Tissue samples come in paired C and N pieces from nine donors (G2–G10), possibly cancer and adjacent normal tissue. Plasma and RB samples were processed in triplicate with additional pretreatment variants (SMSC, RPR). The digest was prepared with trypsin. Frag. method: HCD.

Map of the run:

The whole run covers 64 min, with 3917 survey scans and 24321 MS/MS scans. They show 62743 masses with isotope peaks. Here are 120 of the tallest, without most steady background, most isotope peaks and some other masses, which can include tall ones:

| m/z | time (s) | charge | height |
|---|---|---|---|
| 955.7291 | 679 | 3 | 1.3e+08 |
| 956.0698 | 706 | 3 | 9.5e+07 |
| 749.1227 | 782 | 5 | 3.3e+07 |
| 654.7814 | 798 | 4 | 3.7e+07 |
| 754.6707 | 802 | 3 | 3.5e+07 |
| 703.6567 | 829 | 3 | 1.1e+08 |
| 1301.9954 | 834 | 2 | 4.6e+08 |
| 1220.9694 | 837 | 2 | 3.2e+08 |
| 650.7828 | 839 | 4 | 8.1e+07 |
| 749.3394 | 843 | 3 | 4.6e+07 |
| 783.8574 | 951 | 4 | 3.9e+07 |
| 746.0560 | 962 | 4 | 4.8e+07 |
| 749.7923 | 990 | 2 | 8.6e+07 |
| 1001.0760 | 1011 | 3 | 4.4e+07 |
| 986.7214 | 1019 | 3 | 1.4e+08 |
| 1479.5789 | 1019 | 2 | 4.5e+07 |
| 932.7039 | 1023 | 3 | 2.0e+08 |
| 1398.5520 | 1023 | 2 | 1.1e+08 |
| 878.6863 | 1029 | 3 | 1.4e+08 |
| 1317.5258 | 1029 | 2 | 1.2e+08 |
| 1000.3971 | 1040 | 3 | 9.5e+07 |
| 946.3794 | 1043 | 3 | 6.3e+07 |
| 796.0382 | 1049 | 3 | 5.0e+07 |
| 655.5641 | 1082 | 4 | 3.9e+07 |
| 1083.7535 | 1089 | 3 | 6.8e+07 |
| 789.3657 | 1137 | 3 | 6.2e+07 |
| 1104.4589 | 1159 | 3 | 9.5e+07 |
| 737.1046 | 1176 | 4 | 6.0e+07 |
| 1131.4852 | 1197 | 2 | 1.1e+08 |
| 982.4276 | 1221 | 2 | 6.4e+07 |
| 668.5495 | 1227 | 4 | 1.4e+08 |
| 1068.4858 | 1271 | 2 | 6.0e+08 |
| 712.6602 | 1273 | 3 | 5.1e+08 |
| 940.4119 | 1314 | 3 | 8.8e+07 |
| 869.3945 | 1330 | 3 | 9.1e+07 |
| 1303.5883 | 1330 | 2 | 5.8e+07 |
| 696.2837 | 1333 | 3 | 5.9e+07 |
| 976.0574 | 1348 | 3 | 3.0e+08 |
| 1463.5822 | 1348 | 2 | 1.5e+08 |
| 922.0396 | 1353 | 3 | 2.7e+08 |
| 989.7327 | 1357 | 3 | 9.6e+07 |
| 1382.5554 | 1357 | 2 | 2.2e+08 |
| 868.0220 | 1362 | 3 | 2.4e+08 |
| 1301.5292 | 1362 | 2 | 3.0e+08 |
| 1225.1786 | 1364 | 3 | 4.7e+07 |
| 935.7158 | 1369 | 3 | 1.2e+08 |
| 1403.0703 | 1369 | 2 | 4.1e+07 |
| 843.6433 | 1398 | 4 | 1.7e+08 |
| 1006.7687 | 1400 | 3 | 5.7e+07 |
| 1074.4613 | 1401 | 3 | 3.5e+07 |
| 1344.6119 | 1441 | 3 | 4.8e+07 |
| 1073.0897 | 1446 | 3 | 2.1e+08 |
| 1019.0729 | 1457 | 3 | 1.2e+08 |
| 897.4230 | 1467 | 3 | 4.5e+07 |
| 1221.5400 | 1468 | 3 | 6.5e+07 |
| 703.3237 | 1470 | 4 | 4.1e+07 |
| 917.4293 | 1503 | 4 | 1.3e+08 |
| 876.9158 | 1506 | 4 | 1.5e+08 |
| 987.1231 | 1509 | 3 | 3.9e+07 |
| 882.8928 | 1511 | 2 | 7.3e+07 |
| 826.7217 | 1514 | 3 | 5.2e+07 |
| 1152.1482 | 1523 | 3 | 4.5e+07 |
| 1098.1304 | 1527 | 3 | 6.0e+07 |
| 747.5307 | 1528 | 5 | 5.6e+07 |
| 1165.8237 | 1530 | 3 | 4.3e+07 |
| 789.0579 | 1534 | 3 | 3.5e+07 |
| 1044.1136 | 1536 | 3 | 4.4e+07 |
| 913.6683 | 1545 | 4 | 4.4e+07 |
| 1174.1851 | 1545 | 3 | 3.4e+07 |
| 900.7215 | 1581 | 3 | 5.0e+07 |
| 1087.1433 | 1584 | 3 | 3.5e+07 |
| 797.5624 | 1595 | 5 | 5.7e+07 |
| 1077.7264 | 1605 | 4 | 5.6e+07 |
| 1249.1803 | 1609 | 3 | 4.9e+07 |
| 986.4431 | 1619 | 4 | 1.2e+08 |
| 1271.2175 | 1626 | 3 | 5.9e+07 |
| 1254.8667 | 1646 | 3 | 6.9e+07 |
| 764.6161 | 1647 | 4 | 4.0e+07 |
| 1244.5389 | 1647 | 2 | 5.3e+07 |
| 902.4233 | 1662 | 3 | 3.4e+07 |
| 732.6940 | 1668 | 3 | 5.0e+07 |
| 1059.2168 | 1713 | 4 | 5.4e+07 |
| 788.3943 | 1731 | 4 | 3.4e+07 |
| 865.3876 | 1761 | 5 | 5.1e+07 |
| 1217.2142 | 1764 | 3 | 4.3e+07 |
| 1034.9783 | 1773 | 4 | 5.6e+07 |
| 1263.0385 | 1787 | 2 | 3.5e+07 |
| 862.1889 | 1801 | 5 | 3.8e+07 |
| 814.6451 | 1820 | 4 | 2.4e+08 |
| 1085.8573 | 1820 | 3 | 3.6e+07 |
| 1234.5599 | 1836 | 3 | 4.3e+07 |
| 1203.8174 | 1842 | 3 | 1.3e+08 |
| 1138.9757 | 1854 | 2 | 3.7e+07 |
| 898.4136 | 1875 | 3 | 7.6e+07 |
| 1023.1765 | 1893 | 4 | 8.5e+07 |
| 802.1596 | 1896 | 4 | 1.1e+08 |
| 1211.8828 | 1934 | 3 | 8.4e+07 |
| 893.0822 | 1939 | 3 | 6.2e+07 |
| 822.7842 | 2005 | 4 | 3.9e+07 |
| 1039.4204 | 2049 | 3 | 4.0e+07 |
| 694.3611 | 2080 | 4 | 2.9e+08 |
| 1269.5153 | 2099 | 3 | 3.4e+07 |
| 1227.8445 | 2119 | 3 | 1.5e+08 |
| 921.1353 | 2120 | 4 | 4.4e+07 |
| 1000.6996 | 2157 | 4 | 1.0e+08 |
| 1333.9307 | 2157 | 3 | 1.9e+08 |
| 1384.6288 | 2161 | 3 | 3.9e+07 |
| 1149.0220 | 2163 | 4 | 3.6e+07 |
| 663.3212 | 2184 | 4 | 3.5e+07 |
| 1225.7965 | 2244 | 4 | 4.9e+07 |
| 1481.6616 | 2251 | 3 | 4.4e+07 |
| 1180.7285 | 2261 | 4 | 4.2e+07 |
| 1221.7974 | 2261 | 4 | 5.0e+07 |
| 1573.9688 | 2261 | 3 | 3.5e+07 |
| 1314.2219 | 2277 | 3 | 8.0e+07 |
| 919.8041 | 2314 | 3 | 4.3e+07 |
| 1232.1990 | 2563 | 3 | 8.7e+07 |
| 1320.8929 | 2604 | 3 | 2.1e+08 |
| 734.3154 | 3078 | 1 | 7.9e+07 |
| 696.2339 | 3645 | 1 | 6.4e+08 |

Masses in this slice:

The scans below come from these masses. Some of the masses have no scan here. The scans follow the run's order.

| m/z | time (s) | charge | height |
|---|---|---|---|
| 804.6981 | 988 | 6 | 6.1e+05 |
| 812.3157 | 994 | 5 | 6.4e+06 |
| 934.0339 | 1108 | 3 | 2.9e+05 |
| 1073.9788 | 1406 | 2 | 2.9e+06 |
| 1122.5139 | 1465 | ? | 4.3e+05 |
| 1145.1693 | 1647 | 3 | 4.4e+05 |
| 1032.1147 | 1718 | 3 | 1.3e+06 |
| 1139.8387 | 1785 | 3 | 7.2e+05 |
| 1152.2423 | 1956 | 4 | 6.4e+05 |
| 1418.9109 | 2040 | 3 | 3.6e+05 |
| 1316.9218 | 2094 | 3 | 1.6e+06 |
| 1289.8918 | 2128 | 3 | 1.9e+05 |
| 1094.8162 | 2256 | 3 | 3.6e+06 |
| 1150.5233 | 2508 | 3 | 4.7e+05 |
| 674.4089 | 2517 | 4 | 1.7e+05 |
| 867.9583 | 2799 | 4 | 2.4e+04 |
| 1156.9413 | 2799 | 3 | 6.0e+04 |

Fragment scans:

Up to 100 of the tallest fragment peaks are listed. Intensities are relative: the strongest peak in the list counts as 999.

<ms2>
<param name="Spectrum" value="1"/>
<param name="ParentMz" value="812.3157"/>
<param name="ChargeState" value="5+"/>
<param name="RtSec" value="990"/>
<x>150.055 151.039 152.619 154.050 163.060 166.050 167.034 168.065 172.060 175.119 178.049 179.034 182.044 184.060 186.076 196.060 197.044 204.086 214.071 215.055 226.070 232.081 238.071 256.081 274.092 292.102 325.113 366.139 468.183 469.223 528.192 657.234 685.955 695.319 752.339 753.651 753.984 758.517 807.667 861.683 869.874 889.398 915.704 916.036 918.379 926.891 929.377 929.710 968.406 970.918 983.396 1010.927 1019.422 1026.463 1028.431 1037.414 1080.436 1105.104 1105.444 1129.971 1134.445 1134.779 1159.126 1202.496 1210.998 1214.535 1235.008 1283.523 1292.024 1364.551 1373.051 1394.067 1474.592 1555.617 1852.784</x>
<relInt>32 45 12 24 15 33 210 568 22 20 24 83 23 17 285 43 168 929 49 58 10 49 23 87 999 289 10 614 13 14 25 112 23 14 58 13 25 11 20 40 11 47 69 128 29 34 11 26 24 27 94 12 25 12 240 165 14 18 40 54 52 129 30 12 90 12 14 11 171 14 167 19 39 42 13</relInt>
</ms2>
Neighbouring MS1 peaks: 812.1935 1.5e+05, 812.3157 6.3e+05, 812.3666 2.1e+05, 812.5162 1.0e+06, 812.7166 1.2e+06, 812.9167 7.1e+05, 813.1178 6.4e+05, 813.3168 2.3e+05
Assigned peaks: -
Hits: unknown

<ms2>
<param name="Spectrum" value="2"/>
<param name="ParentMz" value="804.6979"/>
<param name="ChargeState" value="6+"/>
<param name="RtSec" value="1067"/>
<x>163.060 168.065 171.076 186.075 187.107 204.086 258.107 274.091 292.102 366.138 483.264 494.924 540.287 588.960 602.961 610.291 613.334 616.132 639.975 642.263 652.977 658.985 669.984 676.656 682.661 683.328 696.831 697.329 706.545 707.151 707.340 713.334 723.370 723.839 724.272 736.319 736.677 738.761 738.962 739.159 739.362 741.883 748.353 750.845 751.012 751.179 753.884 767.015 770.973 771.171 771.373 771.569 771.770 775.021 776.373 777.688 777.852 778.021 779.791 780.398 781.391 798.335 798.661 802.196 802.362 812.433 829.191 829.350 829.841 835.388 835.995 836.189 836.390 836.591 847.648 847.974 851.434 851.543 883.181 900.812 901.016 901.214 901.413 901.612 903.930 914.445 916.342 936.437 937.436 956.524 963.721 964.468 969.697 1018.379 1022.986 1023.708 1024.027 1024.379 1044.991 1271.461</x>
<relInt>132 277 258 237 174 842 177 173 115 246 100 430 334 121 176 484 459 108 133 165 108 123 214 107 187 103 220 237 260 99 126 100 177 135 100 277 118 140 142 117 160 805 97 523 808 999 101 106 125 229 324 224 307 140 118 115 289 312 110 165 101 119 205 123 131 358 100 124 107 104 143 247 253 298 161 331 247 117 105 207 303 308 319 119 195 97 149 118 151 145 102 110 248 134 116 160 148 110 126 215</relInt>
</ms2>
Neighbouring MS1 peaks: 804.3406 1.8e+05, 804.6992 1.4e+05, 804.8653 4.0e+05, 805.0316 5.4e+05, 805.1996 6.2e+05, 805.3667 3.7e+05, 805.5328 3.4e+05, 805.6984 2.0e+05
Assigned peaks: -
Hits: unidentified

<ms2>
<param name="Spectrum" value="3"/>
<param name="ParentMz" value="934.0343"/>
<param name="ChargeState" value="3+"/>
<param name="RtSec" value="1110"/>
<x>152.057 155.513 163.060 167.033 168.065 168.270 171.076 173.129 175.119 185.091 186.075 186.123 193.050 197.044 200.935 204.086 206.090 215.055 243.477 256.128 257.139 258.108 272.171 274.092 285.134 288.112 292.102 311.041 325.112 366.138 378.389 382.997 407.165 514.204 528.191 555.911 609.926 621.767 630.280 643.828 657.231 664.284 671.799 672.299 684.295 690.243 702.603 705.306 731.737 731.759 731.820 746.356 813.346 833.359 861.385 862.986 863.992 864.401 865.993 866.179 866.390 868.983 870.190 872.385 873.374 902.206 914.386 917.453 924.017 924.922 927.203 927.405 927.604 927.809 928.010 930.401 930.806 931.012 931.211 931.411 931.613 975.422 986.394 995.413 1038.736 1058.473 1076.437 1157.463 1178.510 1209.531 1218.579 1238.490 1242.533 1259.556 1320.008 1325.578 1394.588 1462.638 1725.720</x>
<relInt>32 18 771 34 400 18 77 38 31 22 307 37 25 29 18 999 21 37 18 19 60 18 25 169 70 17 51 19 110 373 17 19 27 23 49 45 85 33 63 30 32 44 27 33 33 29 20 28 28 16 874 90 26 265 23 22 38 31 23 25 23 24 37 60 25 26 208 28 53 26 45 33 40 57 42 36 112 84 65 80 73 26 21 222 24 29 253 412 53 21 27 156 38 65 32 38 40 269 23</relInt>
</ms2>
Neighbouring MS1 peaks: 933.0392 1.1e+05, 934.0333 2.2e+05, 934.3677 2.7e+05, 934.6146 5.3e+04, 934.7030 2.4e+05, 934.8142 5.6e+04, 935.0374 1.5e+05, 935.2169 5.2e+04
Assigned peaks: ox HexNAc-2H2O at 168.065, y1 at 175.119, ox HexNAc-H2O at 186.075, y3^2 at 186.123, ox HexNAc at 204.086, a2 at 257.139, y2 at 272.171, b2 at 285.134, ox HexHexNAc at 366.138, b4 at 514.204, ox Hex2HexNAc at 528.191, Y2^3 at 555.911, Y3^3 at 609.926, Y0^2 at 630.280, Y1^2 at 731.820, y7 at 746.356, Y2^2 at 833.359, y8 at 861.385, Y3^2 at 914.386, y9 at 975.422, Y4^2 at 995.413, Y5^2 at 1076.437, Y0 at 1259.556, Y1 at 1462.638
Hits:
  HFNDSGAC(+57.02)VPR plus an N-glycan near 1541 Da; its composition is open [probable]

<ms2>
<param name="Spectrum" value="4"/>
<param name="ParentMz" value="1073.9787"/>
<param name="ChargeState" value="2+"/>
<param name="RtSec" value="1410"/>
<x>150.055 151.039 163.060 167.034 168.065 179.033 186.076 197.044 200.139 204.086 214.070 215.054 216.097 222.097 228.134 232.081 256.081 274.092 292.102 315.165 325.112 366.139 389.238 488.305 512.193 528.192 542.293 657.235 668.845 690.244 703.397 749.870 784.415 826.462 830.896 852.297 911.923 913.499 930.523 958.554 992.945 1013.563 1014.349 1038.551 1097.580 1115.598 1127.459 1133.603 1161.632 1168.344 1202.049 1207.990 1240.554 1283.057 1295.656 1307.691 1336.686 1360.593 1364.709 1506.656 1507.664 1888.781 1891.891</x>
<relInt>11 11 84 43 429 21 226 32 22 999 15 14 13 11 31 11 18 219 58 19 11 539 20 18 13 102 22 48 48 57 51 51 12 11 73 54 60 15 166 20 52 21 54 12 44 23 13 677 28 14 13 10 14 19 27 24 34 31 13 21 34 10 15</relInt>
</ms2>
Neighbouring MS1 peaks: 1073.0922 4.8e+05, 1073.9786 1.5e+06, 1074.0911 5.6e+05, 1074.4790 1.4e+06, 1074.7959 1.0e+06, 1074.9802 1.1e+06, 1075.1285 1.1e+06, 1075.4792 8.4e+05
Assigned peaks: ox HexNAc-2H2O at 168.065, ox HexNAc-H2O at 186.076, a2 at 200.139, ox HexNAc at 204.086, int SQ at 216.097, b2 at 228.134, b3 at 315.165, ox HexHexNAc at 366.139, y3 at 389.238, y4 at 488.305, ox Hex2HexNAc at 528.192, b5 at 542.293, Y2^2 at 668.845, y6 at 703.397, Y3^2 at 749.870, b7 at 784.415, Y4^2 at 830.896, Y5^2 at 911.923, Y0 at 930.523, Y1 at 1133.603, Y2 at 1336.686
Hits:
  NISQVLEK, glycosylated (about 1216 Da of glycan, composition uncertain) [probable]

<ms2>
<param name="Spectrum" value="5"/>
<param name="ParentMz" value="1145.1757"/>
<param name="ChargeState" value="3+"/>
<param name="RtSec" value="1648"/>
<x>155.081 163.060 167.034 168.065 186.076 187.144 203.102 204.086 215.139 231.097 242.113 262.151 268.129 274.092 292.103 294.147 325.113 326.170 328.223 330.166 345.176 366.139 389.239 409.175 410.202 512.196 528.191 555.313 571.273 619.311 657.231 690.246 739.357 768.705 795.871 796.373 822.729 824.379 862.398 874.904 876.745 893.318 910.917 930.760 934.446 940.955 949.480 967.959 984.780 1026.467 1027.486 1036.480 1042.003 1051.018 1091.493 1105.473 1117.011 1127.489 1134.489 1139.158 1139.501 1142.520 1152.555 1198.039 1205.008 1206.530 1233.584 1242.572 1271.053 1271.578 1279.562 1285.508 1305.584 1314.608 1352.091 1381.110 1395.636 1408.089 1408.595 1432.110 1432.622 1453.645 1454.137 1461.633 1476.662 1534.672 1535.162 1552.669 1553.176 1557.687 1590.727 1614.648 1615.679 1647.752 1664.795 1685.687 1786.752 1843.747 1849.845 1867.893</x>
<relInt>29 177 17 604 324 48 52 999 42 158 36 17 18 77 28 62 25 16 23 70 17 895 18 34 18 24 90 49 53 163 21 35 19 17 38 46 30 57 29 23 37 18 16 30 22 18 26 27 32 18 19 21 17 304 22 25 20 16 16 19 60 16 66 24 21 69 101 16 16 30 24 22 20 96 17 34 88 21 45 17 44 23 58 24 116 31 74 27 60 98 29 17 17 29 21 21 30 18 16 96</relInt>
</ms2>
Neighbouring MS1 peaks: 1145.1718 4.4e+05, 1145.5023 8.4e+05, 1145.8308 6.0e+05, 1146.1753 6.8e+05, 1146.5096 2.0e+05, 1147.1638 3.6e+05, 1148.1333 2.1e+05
Assigned peaks: a2 at 203.102, b2 at 231.097, y2 at 294.147, b3 at 330.166, y3-CH4SO at 345.176, y3 at 409.175, y5-CH4SO at 555.313, b6 at 571.273, y5 at 619.311, b8 at 739.357, y14^2 at 795.871, b9 at 796.373, y15^2 at 824.379, y7 at 862.398, y16^2 at 874.904, b11 at 1026.467, y9 at 1091.493, precursor-H2O^3 at 1139.158, precursor-NH3^3 at 1139.501, y10 at 1206.530, y11 at 1305.584, y27^2 at 1432.110, y27^2+i at 1432.622, y13-NH3 at 1476.662, y30^2 at 1552.669, y30^2+i at 1553.176, y14 at 1590.727, b16 at 1614.648, y15 at 1647.752, b17 at 1685.687, b18 at 1786.752, b19 at 1843.747
Hits:
  TEVPGSPAGTEGNC(+57.02)QEATGPSTVDTQNEPLDM(+15.99)K [confident]

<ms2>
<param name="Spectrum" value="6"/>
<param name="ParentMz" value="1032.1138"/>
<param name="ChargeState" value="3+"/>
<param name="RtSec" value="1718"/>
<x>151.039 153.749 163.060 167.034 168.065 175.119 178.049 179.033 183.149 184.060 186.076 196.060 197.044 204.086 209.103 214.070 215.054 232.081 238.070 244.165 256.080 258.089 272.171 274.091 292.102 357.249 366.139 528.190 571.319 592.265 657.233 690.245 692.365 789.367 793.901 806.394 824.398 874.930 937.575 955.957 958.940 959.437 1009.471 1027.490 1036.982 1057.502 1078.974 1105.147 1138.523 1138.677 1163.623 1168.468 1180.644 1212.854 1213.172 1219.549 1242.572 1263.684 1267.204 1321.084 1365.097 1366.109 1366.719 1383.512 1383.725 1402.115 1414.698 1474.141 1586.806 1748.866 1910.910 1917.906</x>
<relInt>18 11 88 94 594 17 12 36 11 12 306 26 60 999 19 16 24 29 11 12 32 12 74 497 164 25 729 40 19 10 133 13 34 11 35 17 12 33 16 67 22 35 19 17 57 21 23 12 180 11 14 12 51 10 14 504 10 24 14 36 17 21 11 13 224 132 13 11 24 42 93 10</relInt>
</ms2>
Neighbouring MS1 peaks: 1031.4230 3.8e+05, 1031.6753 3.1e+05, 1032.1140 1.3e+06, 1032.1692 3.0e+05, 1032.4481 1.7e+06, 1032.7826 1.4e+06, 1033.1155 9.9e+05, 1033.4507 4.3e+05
Assigned peaks: ox HexNAc-2H2O at 168.065, ox HexNAc-H2O at 186.076, ox HexNAc at 204.086, b2 at 209.103, ox NeuAc-H2O at 274.091, ox NeuAc at 292.102, y3 at 357.249, ox HexHexNAc at 366.139, ox Hex2HexNAc at 528.190, b5-H2O at 592.265, ox HexHexNAcNeuAc at 657.233, Y1^2 at 692.365, Y2^2 at 793.901, b7-H2O at 806.394, b7 at 824.398, Y3^2 at 874.930, Y4^2 at 955.957, Y5^2 at 1036.982, Y0 at 1180.644, Y1 at 1383.725, Y2 at 1586.806, Y3 at 1748.866, Y4 at 1910.910
Hits:
  HAN(+1913.68)WTLTPLK [probable]

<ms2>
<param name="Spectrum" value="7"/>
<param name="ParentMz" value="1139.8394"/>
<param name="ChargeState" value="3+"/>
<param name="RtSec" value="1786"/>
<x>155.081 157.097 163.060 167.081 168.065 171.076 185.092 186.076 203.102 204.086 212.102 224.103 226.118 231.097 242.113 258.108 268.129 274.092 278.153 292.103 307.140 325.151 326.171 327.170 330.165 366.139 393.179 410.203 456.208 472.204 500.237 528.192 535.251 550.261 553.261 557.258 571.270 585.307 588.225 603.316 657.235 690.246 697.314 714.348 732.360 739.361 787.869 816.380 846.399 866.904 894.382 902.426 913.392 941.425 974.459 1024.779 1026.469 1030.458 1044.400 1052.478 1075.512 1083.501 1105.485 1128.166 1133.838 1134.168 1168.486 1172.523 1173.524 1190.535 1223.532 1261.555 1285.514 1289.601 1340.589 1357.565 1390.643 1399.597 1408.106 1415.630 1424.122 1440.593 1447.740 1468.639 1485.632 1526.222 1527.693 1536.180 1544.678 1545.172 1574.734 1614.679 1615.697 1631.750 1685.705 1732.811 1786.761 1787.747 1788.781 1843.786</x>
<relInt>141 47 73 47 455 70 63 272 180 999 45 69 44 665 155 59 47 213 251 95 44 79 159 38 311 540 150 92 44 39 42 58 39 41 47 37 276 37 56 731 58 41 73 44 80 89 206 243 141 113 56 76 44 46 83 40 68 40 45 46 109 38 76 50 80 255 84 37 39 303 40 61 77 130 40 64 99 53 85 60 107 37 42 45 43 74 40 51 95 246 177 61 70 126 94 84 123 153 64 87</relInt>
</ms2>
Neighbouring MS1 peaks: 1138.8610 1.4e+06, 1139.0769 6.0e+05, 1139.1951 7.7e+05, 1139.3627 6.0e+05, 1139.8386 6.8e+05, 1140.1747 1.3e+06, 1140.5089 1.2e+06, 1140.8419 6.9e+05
Compared with scan 5, the neutral mass is about 16.01 Da lighter. Shared peaks include scan 5's b3, b6, b8, b11, b16, b17, b18 and b19. Shifted by that mass: scan 5's y5 to 603.316, y7 to 846.399, y10 to 1190.535, y11 to 1289.601, y14 to 1574.734.
Assigned peaks: int PG at 155.081, int SP-CO at 157.097, int SP-H2O at 167.081, int SP at 185.092, a2 at 203.102, int PGS-H2O at 224.103, int PAG at 226.118, b2 at 231.097, int PGS at 242.113, int QE at 258.108, y2 at 278.153, int EVP at 326.171, b3 at 330.165, y3 at 393.179, int PGSPA at 410.203, int PAGTE at 456.208, int PSTVD at 500.237, b6-H2O at 553.261, b6 at 571.270, y5-H2O at 585.307, y5 at 603.316, y6-H2O at 714.348, y6 at 732.360, b8 at 739.361, y14^2 at 787.869, y15^2 at 816.380, y7 at 846.399, y16^2 at 866.904, y17^2 at 902.426, y8 at 974.459, b11 at 1026.469, y9 at 1075.512, b12 at 1083.501, precursor-H2O^3 at 1133.838, precursor-NH3^3 at 1134.168, y10-H2O at 1172.523, y10-H2O+i at 1173.524, y10 at 1190.535, y11 at 1289.601, b14 at 1357.565, y12 at 1390.643, y27^2 at 1424.122, b15 at 1485.632, y30^2 at 1544.678, y30^2+i at 1545.172, y14 at 1574.734, b16 at 1614.679, y15 at 1631.750, b17 at 1685.705, y16 at 1732.811, b18 at 1786.761, b19 at 1843.786
Hits:
  TEVPGSPAGTEGNC(+57.02)QEATGPSTVDTQNEPLDMK [confident]

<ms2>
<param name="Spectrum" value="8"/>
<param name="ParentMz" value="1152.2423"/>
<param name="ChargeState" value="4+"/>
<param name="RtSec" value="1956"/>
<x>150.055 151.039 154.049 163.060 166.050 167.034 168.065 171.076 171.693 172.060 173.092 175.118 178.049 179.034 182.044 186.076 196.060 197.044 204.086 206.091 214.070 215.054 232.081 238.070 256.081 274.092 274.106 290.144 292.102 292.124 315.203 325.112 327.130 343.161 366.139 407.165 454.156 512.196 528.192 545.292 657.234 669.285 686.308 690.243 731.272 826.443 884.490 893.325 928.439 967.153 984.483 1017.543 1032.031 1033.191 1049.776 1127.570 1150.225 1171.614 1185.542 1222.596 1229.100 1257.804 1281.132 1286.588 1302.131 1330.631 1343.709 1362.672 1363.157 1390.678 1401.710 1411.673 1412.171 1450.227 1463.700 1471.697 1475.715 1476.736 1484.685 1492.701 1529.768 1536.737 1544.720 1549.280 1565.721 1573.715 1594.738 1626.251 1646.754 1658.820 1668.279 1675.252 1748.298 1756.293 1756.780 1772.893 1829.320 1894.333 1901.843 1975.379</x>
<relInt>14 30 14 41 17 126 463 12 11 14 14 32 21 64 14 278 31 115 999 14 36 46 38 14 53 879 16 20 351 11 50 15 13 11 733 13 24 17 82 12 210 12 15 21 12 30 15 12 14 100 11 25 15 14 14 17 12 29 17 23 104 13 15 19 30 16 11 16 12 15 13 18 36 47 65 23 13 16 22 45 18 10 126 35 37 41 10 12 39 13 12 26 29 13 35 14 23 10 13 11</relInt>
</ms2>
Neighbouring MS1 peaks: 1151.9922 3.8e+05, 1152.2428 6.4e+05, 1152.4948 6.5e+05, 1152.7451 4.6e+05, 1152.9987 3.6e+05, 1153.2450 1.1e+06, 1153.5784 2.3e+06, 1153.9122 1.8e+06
Assigned peaks: ox HexNAc-2H2O at 168.065, int AT at 173.092, ox HexNAc-H2O at 186.076, ox HexNAc at 204.086, ox NeuAc-H2O at 274.092, ox NeuAc at 292.102, y3 at 315.203, b4-H2O at 327.130, ox HexHexNAc at 366.139, ox HexHexNAcFuc at 512.196, ox Hex2HexNAc at 528.192, y5 at 545.292, ox HexHexNAcNeuAc at 657.234, b7-NH3 at 669.285, b7 at 686.308, b9 at 928.439, Y0^2 at 1127.570, b12 at 1185.542, Y1^2 at 1229.100, b13 at 1286.588, Y1+Fuc^2 at 1302.131, Y2^2 at 1330.631, Y3^2 at 1411.673, Y3^2+i at 1412.171, Y4^2 at 1492.701, Y5^2 at 1573.715
Hits:
  ADGTVNQIEGEATPVN(+2350.83)LTEPAK selected as M+1 [probable]

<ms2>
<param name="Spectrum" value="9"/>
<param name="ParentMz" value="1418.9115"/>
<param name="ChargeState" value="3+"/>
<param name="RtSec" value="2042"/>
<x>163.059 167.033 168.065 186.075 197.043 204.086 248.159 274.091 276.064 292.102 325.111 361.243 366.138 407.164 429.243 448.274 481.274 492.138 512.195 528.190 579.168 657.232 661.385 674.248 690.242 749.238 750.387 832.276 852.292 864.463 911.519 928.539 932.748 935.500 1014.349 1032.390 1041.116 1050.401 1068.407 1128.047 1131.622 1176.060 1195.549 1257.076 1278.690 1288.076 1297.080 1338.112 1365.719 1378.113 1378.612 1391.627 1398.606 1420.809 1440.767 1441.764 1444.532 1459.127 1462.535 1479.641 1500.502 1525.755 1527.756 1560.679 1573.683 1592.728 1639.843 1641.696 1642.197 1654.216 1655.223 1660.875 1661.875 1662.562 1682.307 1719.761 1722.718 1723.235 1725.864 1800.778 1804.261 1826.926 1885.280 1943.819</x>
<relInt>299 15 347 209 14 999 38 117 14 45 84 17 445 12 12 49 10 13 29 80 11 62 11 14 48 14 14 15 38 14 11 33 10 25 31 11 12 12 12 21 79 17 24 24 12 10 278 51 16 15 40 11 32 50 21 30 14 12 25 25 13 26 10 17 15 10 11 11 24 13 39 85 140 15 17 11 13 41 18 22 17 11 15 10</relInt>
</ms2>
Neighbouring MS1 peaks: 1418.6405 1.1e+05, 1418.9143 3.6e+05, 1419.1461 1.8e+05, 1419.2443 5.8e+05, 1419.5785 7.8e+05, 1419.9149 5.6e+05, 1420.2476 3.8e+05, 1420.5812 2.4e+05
Assigned peaks: ox HexNAc-2H2O at 168.065, ox HexNAc-H2O at 186.075, ox HexNAc at 204.086, y2 at 248.159, int DC(+57.02) at 276.064, y3 at 361.243, ox HexHexNAc at 366.138, y4 at 448.274, int PVANV at 481.274, b4 at 492.138, ox Hex2HexNAc at 528.190, b5 at 579.168, y6 at 661.385, b7-H2O at 749.238, y9-NH3 at 911.519, y9 at 928.539, Y2^3 at 932.748, b10-H2O at 1050.401, b10 at 1068.407, Y0^2 at 1195.549, Y1^2 at 1297.080, Y2^2 at 1398.606, b13-H2O at 1444.532, b13 at 1462.535, Y3^2 at 1479.641, Y4^2 at 1560.679, Y5^2 at 1641.696, Y5^2+i at 1642.197
Hits:
  TDC(+57.02)DSSTTSLC(+57.02)SFPVANVSLTK, glycosylated (about 1865 Da of glycan, composition uncertain) [probable]

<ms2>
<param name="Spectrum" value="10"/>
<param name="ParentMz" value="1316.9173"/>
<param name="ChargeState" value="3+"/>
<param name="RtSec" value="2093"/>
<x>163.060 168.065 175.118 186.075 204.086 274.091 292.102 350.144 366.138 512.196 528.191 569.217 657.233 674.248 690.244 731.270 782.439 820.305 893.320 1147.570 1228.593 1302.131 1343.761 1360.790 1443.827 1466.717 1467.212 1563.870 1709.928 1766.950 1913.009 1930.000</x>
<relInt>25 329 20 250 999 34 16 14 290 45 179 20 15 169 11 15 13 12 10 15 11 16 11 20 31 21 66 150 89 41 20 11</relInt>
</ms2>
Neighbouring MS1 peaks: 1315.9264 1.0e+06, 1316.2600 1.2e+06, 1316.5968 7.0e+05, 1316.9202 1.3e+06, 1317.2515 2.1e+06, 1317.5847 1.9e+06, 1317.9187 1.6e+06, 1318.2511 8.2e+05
Assigned peaks: -
Hits: no reliable match

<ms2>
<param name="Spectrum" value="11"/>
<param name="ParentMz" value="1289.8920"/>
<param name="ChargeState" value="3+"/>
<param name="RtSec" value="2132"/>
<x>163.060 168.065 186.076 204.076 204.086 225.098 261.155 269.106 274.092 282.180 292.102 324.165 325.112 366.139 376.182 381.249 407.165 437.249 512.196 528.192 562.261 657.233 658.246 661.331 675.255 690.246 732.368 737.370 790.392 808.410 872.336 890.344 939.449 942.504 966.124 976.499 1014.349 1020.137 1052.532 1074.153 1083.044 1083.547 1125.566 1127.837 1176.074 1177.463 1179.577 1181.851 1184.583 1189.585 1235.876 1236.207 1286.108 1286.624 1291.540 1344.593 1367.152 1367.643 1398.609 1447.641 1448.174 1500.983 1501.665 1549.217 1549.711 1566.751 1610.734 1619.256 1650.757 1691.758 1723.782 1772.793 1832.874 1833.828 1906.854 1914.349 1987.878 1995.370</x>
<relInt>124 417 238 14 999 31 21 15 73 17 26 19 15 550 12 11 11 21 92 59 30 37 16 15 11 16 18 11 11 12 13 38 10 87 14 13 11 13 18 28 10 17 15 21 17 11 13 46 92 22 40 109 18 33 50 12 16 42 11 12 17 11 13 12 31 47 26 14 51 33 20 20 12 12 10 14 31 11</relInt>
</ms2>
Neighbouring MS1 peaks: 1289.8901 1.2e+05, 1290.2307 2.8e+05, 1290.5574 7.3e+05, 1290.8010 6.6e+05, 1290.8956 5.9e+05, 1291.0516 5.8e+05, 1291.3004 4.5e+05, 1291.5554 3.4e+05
Assigned peaks: ox HexNAc-2H2O at 168.065, ox HexNAc-H2O at 186.076, ox HexNAc at 204.086, b2 at 225.098, b3 at 324.165, ox HexHexNAc at 366.139, b4 at 437.249, ox Hex2HexNAc at 528.192, b6 at 737.370, b7-H2O at 790.392, b7 at 808.410, b8 at 939.449, y8 at 976.499, b9 at 1052.532, Y0^2 at 1083.044, Y0^2+i at 1083.547, Y1^2 at 1184.583, b10 at 1189.585, Y2^2 at 1286.108, Y3^2 at 1367.152, Y3^2+i at 1367.643, Y4^2 at 1448.174
Hits:
  HSVLWNAMIHPLC(+57.02)NMTLK with an N-glycan of about 1703 Da, composition not settled [probable]

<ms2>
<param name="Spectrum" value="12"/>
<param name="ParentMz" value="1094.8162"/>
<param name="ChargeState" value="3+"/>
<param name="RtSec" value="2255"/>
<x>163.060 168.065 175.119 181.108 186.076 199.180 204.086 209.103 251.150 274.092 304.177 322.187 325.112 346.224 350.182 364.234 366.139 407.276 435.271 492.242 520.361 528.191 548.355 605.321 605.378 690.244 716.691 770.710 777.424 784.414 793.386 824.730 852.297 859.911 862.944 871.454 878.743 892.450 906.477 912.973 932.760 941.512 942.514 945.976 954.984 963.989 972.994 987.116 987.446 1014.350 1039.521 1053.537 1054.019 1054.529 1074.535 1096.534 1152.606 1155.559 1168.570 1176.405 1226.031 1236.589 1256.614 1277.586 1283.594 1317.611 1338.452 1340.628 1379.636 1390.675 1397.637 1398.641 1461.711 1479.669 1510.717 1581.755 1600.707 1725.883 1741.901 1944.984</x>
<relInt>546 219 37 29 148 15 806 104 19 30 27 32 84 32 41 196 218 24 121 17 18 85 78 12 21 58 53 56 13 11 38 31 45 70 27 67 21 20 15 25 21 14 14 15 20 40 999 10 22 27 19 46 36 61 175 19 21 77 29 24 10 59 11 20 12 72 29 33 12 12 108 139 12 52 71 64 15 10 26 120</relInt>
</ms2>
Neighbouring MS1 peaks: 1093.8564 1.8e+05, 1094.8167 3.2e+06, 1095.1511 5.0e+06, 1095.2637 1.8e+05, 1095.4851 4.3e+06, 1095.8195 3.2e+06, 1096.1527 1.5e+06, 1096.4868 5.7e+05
Assigned peaks: ox HexNAc-2H2O at 168.065, y1 at 175.119, int HA-CO at 181.108, ox HexNAc-H2O at 186.076, a2 at 199.180, ox HexNAc at 204.086, int HA at 209.103, int LH at 251.150, int LHA at 322.187, b3-H2O at 346.224, b3 at 364.234, ox HexHexNAc at 366.139, a4 at 407.276, b4 at 435.271, a5 at 520.361, ox Hex2HexNAc at 528.191, b5 at 548.355, b12^2 at 605.321, b6 at 605.378, Y2^3 at 716.691, Y3^3 at 770.710, b8 at 777.424, Y4^3 at 824.730, Y0^2 at 871.454, Y5^3 at 878.743, b9 at 892.450, Y1^2 at 972.994, b10 at 1039.521, Y2^2 at 1074.535, b11 at 1152.606, Y3^2 at 1155.559, Y4^2 at 1236.589, Y5^2 at 1317.611, Y0 at 1741.901, Y1 at 1944.984
Hits:
  LLHALGGDDFLGMLN(+1540.53)R [probable]

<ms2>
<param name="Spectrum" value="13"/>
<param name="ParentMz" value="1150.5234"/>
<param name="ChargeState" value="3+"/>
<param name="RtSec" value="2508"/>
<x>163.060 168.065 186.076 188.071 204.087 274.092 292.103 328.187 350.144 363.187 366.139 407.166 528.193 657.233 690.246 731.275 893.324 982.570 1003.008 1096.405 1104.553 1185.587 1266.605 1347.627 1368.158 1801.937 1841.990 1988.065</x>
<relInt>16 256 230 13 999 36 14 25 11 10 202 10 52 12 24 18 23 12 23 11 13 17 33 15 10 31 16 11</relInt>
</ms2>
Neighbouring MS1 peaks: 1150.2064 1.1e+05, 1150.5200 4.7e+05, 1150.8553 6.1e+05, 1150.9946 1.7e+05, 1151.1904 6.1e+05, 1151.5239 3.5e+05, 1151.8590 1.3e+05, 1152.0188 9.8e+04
Assigned peaks: -
Hits: not identified

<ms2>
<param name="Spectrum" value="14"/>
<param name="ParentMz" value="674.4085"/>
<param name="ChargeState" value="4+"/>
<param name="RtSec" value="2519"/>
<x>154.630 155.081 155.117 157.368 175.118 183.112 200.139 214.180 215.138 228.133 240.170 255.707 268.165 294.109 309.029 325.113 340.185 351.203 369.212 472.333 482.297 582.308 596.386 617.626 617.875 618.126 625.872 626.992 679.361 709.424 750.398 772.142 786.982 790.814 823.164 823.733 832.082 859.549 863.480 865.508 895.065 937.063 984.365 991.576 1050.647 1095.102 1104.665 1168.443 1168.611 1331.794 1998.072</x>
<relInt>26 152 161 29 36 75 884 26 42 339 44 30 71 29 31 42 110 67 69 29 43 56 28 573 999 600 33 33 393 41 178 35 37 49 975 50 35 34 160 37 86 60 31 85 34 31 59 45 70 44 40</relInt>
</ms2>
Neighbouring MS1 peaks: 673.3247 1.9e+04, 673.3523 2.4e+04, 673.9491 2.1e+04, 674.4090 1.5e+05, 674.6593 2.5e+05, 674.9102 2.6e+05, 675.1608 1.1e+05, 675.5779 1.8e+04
Assigned peaks: int PG at 155.081, y1 at 175.118, a2 at 200.139, int IT at 215.138, b2 at 228.133, int IPG at 268.165, y7^2 at 340.185, int PGIT at 369.212, y14^3 at 482.297, y6 at 582.308, y24^4 at 617.626, y24^4+i at 617.875, y24^4+2i at 618.126, b12^2 at 625.872, y7 at 679.361, b7 at 709.424, y8 at 750.398, y15^2 at 786.982, y23^3 at 790.814, y24^3 at 823.164, y9 at 863.480, y18^2 at 937.063, y10 at 991.576, y11 at 1104.665, y13 at 1331.794
Hits:
  NIPGITLLNVSKLNILKLAPGGHVGR [confident]

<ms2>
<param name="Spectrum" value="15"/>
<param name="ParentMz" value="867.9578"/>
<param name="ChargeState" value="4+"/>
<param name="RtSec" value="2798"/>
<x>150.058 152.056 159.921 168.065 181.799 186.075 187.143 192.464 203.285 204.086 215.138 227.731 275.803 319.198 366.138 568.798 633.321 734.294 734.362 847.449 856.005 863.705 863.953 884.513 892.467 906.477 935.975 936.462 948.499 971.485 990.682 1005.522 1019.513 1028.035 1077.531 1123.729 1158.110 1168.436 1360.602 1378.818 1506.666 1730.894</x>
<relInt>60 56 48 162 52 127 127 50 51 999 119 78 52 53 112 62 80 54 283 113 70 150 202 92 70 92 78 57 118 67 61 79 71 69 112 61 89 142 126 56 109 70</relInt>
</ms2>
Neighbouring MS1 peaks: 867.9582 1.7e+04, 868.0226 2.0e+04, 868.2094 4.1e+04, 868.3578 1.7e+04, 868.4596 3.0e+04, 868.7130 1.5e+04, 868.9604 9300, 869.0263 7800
Assigned peaks: a2 at 187.143, b2 at 215.138, y3 at 319.198, y6 at 633.321, y7 at 734.362, y8 at 847.449, precursor-NH3^4 at 863.705, precursor-NH3^4+i at 863.953, y16^2 at 892.467, y17^2 at 935.975, b9-H2O at 936.462, y9 at 948.499, y18^2 at 971.485, y19-NH3^2 at 1019.513, y19^2 at 1028.035, y10 at 1077.531, y21^2 at 1158.110
Hits:
  TLAQLNPESSLFIIASKTFTTQETITNAETAK [probable]

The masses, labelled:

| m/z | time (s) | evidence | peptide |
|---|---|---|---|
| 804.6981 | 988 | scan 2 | not assigned |
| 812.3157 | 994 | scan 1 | not assigned |
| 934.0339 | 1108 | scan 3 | HFNDSGAC(+57.02)VPR carrying about 1541 Da of N-glycan of unsettled composition |
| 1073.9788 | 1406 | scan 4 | NISQVLEK with an N-glycan of about 1216 Da, composition not settled |
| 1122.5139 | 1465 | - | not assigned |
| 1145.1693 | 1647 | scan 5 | TEVPGSPAGTEGNC(+57.02)QEATGPSTVDTQNEPLDM(+15.99)K |
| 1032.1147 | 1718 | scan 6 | HAN(+1913.68)WTLTPLK |
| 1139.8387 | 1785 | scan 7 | TEVPGSPAGTEGNC(+57.02)QEATGPSTVDTQNEPLDMK |
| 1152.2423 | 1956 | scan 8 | ADGTVNQIEGEATPVN(+2350.83)LTEPAK selected as M+1 |
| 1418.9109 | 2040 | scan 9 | TDC(+57.02)DSSTTSLC(+57.02)SFPVANVSLTK, glycosylated (about 1865 Da of glycan, composition uncertain) |
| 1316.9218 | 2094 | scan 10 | not assigned |
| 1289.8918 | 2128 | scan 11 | HSVLWNAMIHPLC(+57.02)NMTLK with an N-glycan of about 1703 Da, composition not settled |
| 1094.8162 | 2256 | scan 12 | LLHALGGDDFLGMLN(+1540.53)R |
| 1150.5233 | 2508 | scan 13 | not assigned |
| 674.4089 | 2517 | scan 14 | NIPGITLLNVSKLNILKLAPGGHVGR |
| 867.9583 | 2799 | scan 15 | TLAQLNPESSLFIIASKTFTTQETITNAETAK |
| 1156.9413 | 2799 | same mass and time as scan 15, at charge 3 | TLAQLNPESSLFIIASKTFTTQETITNAETAK |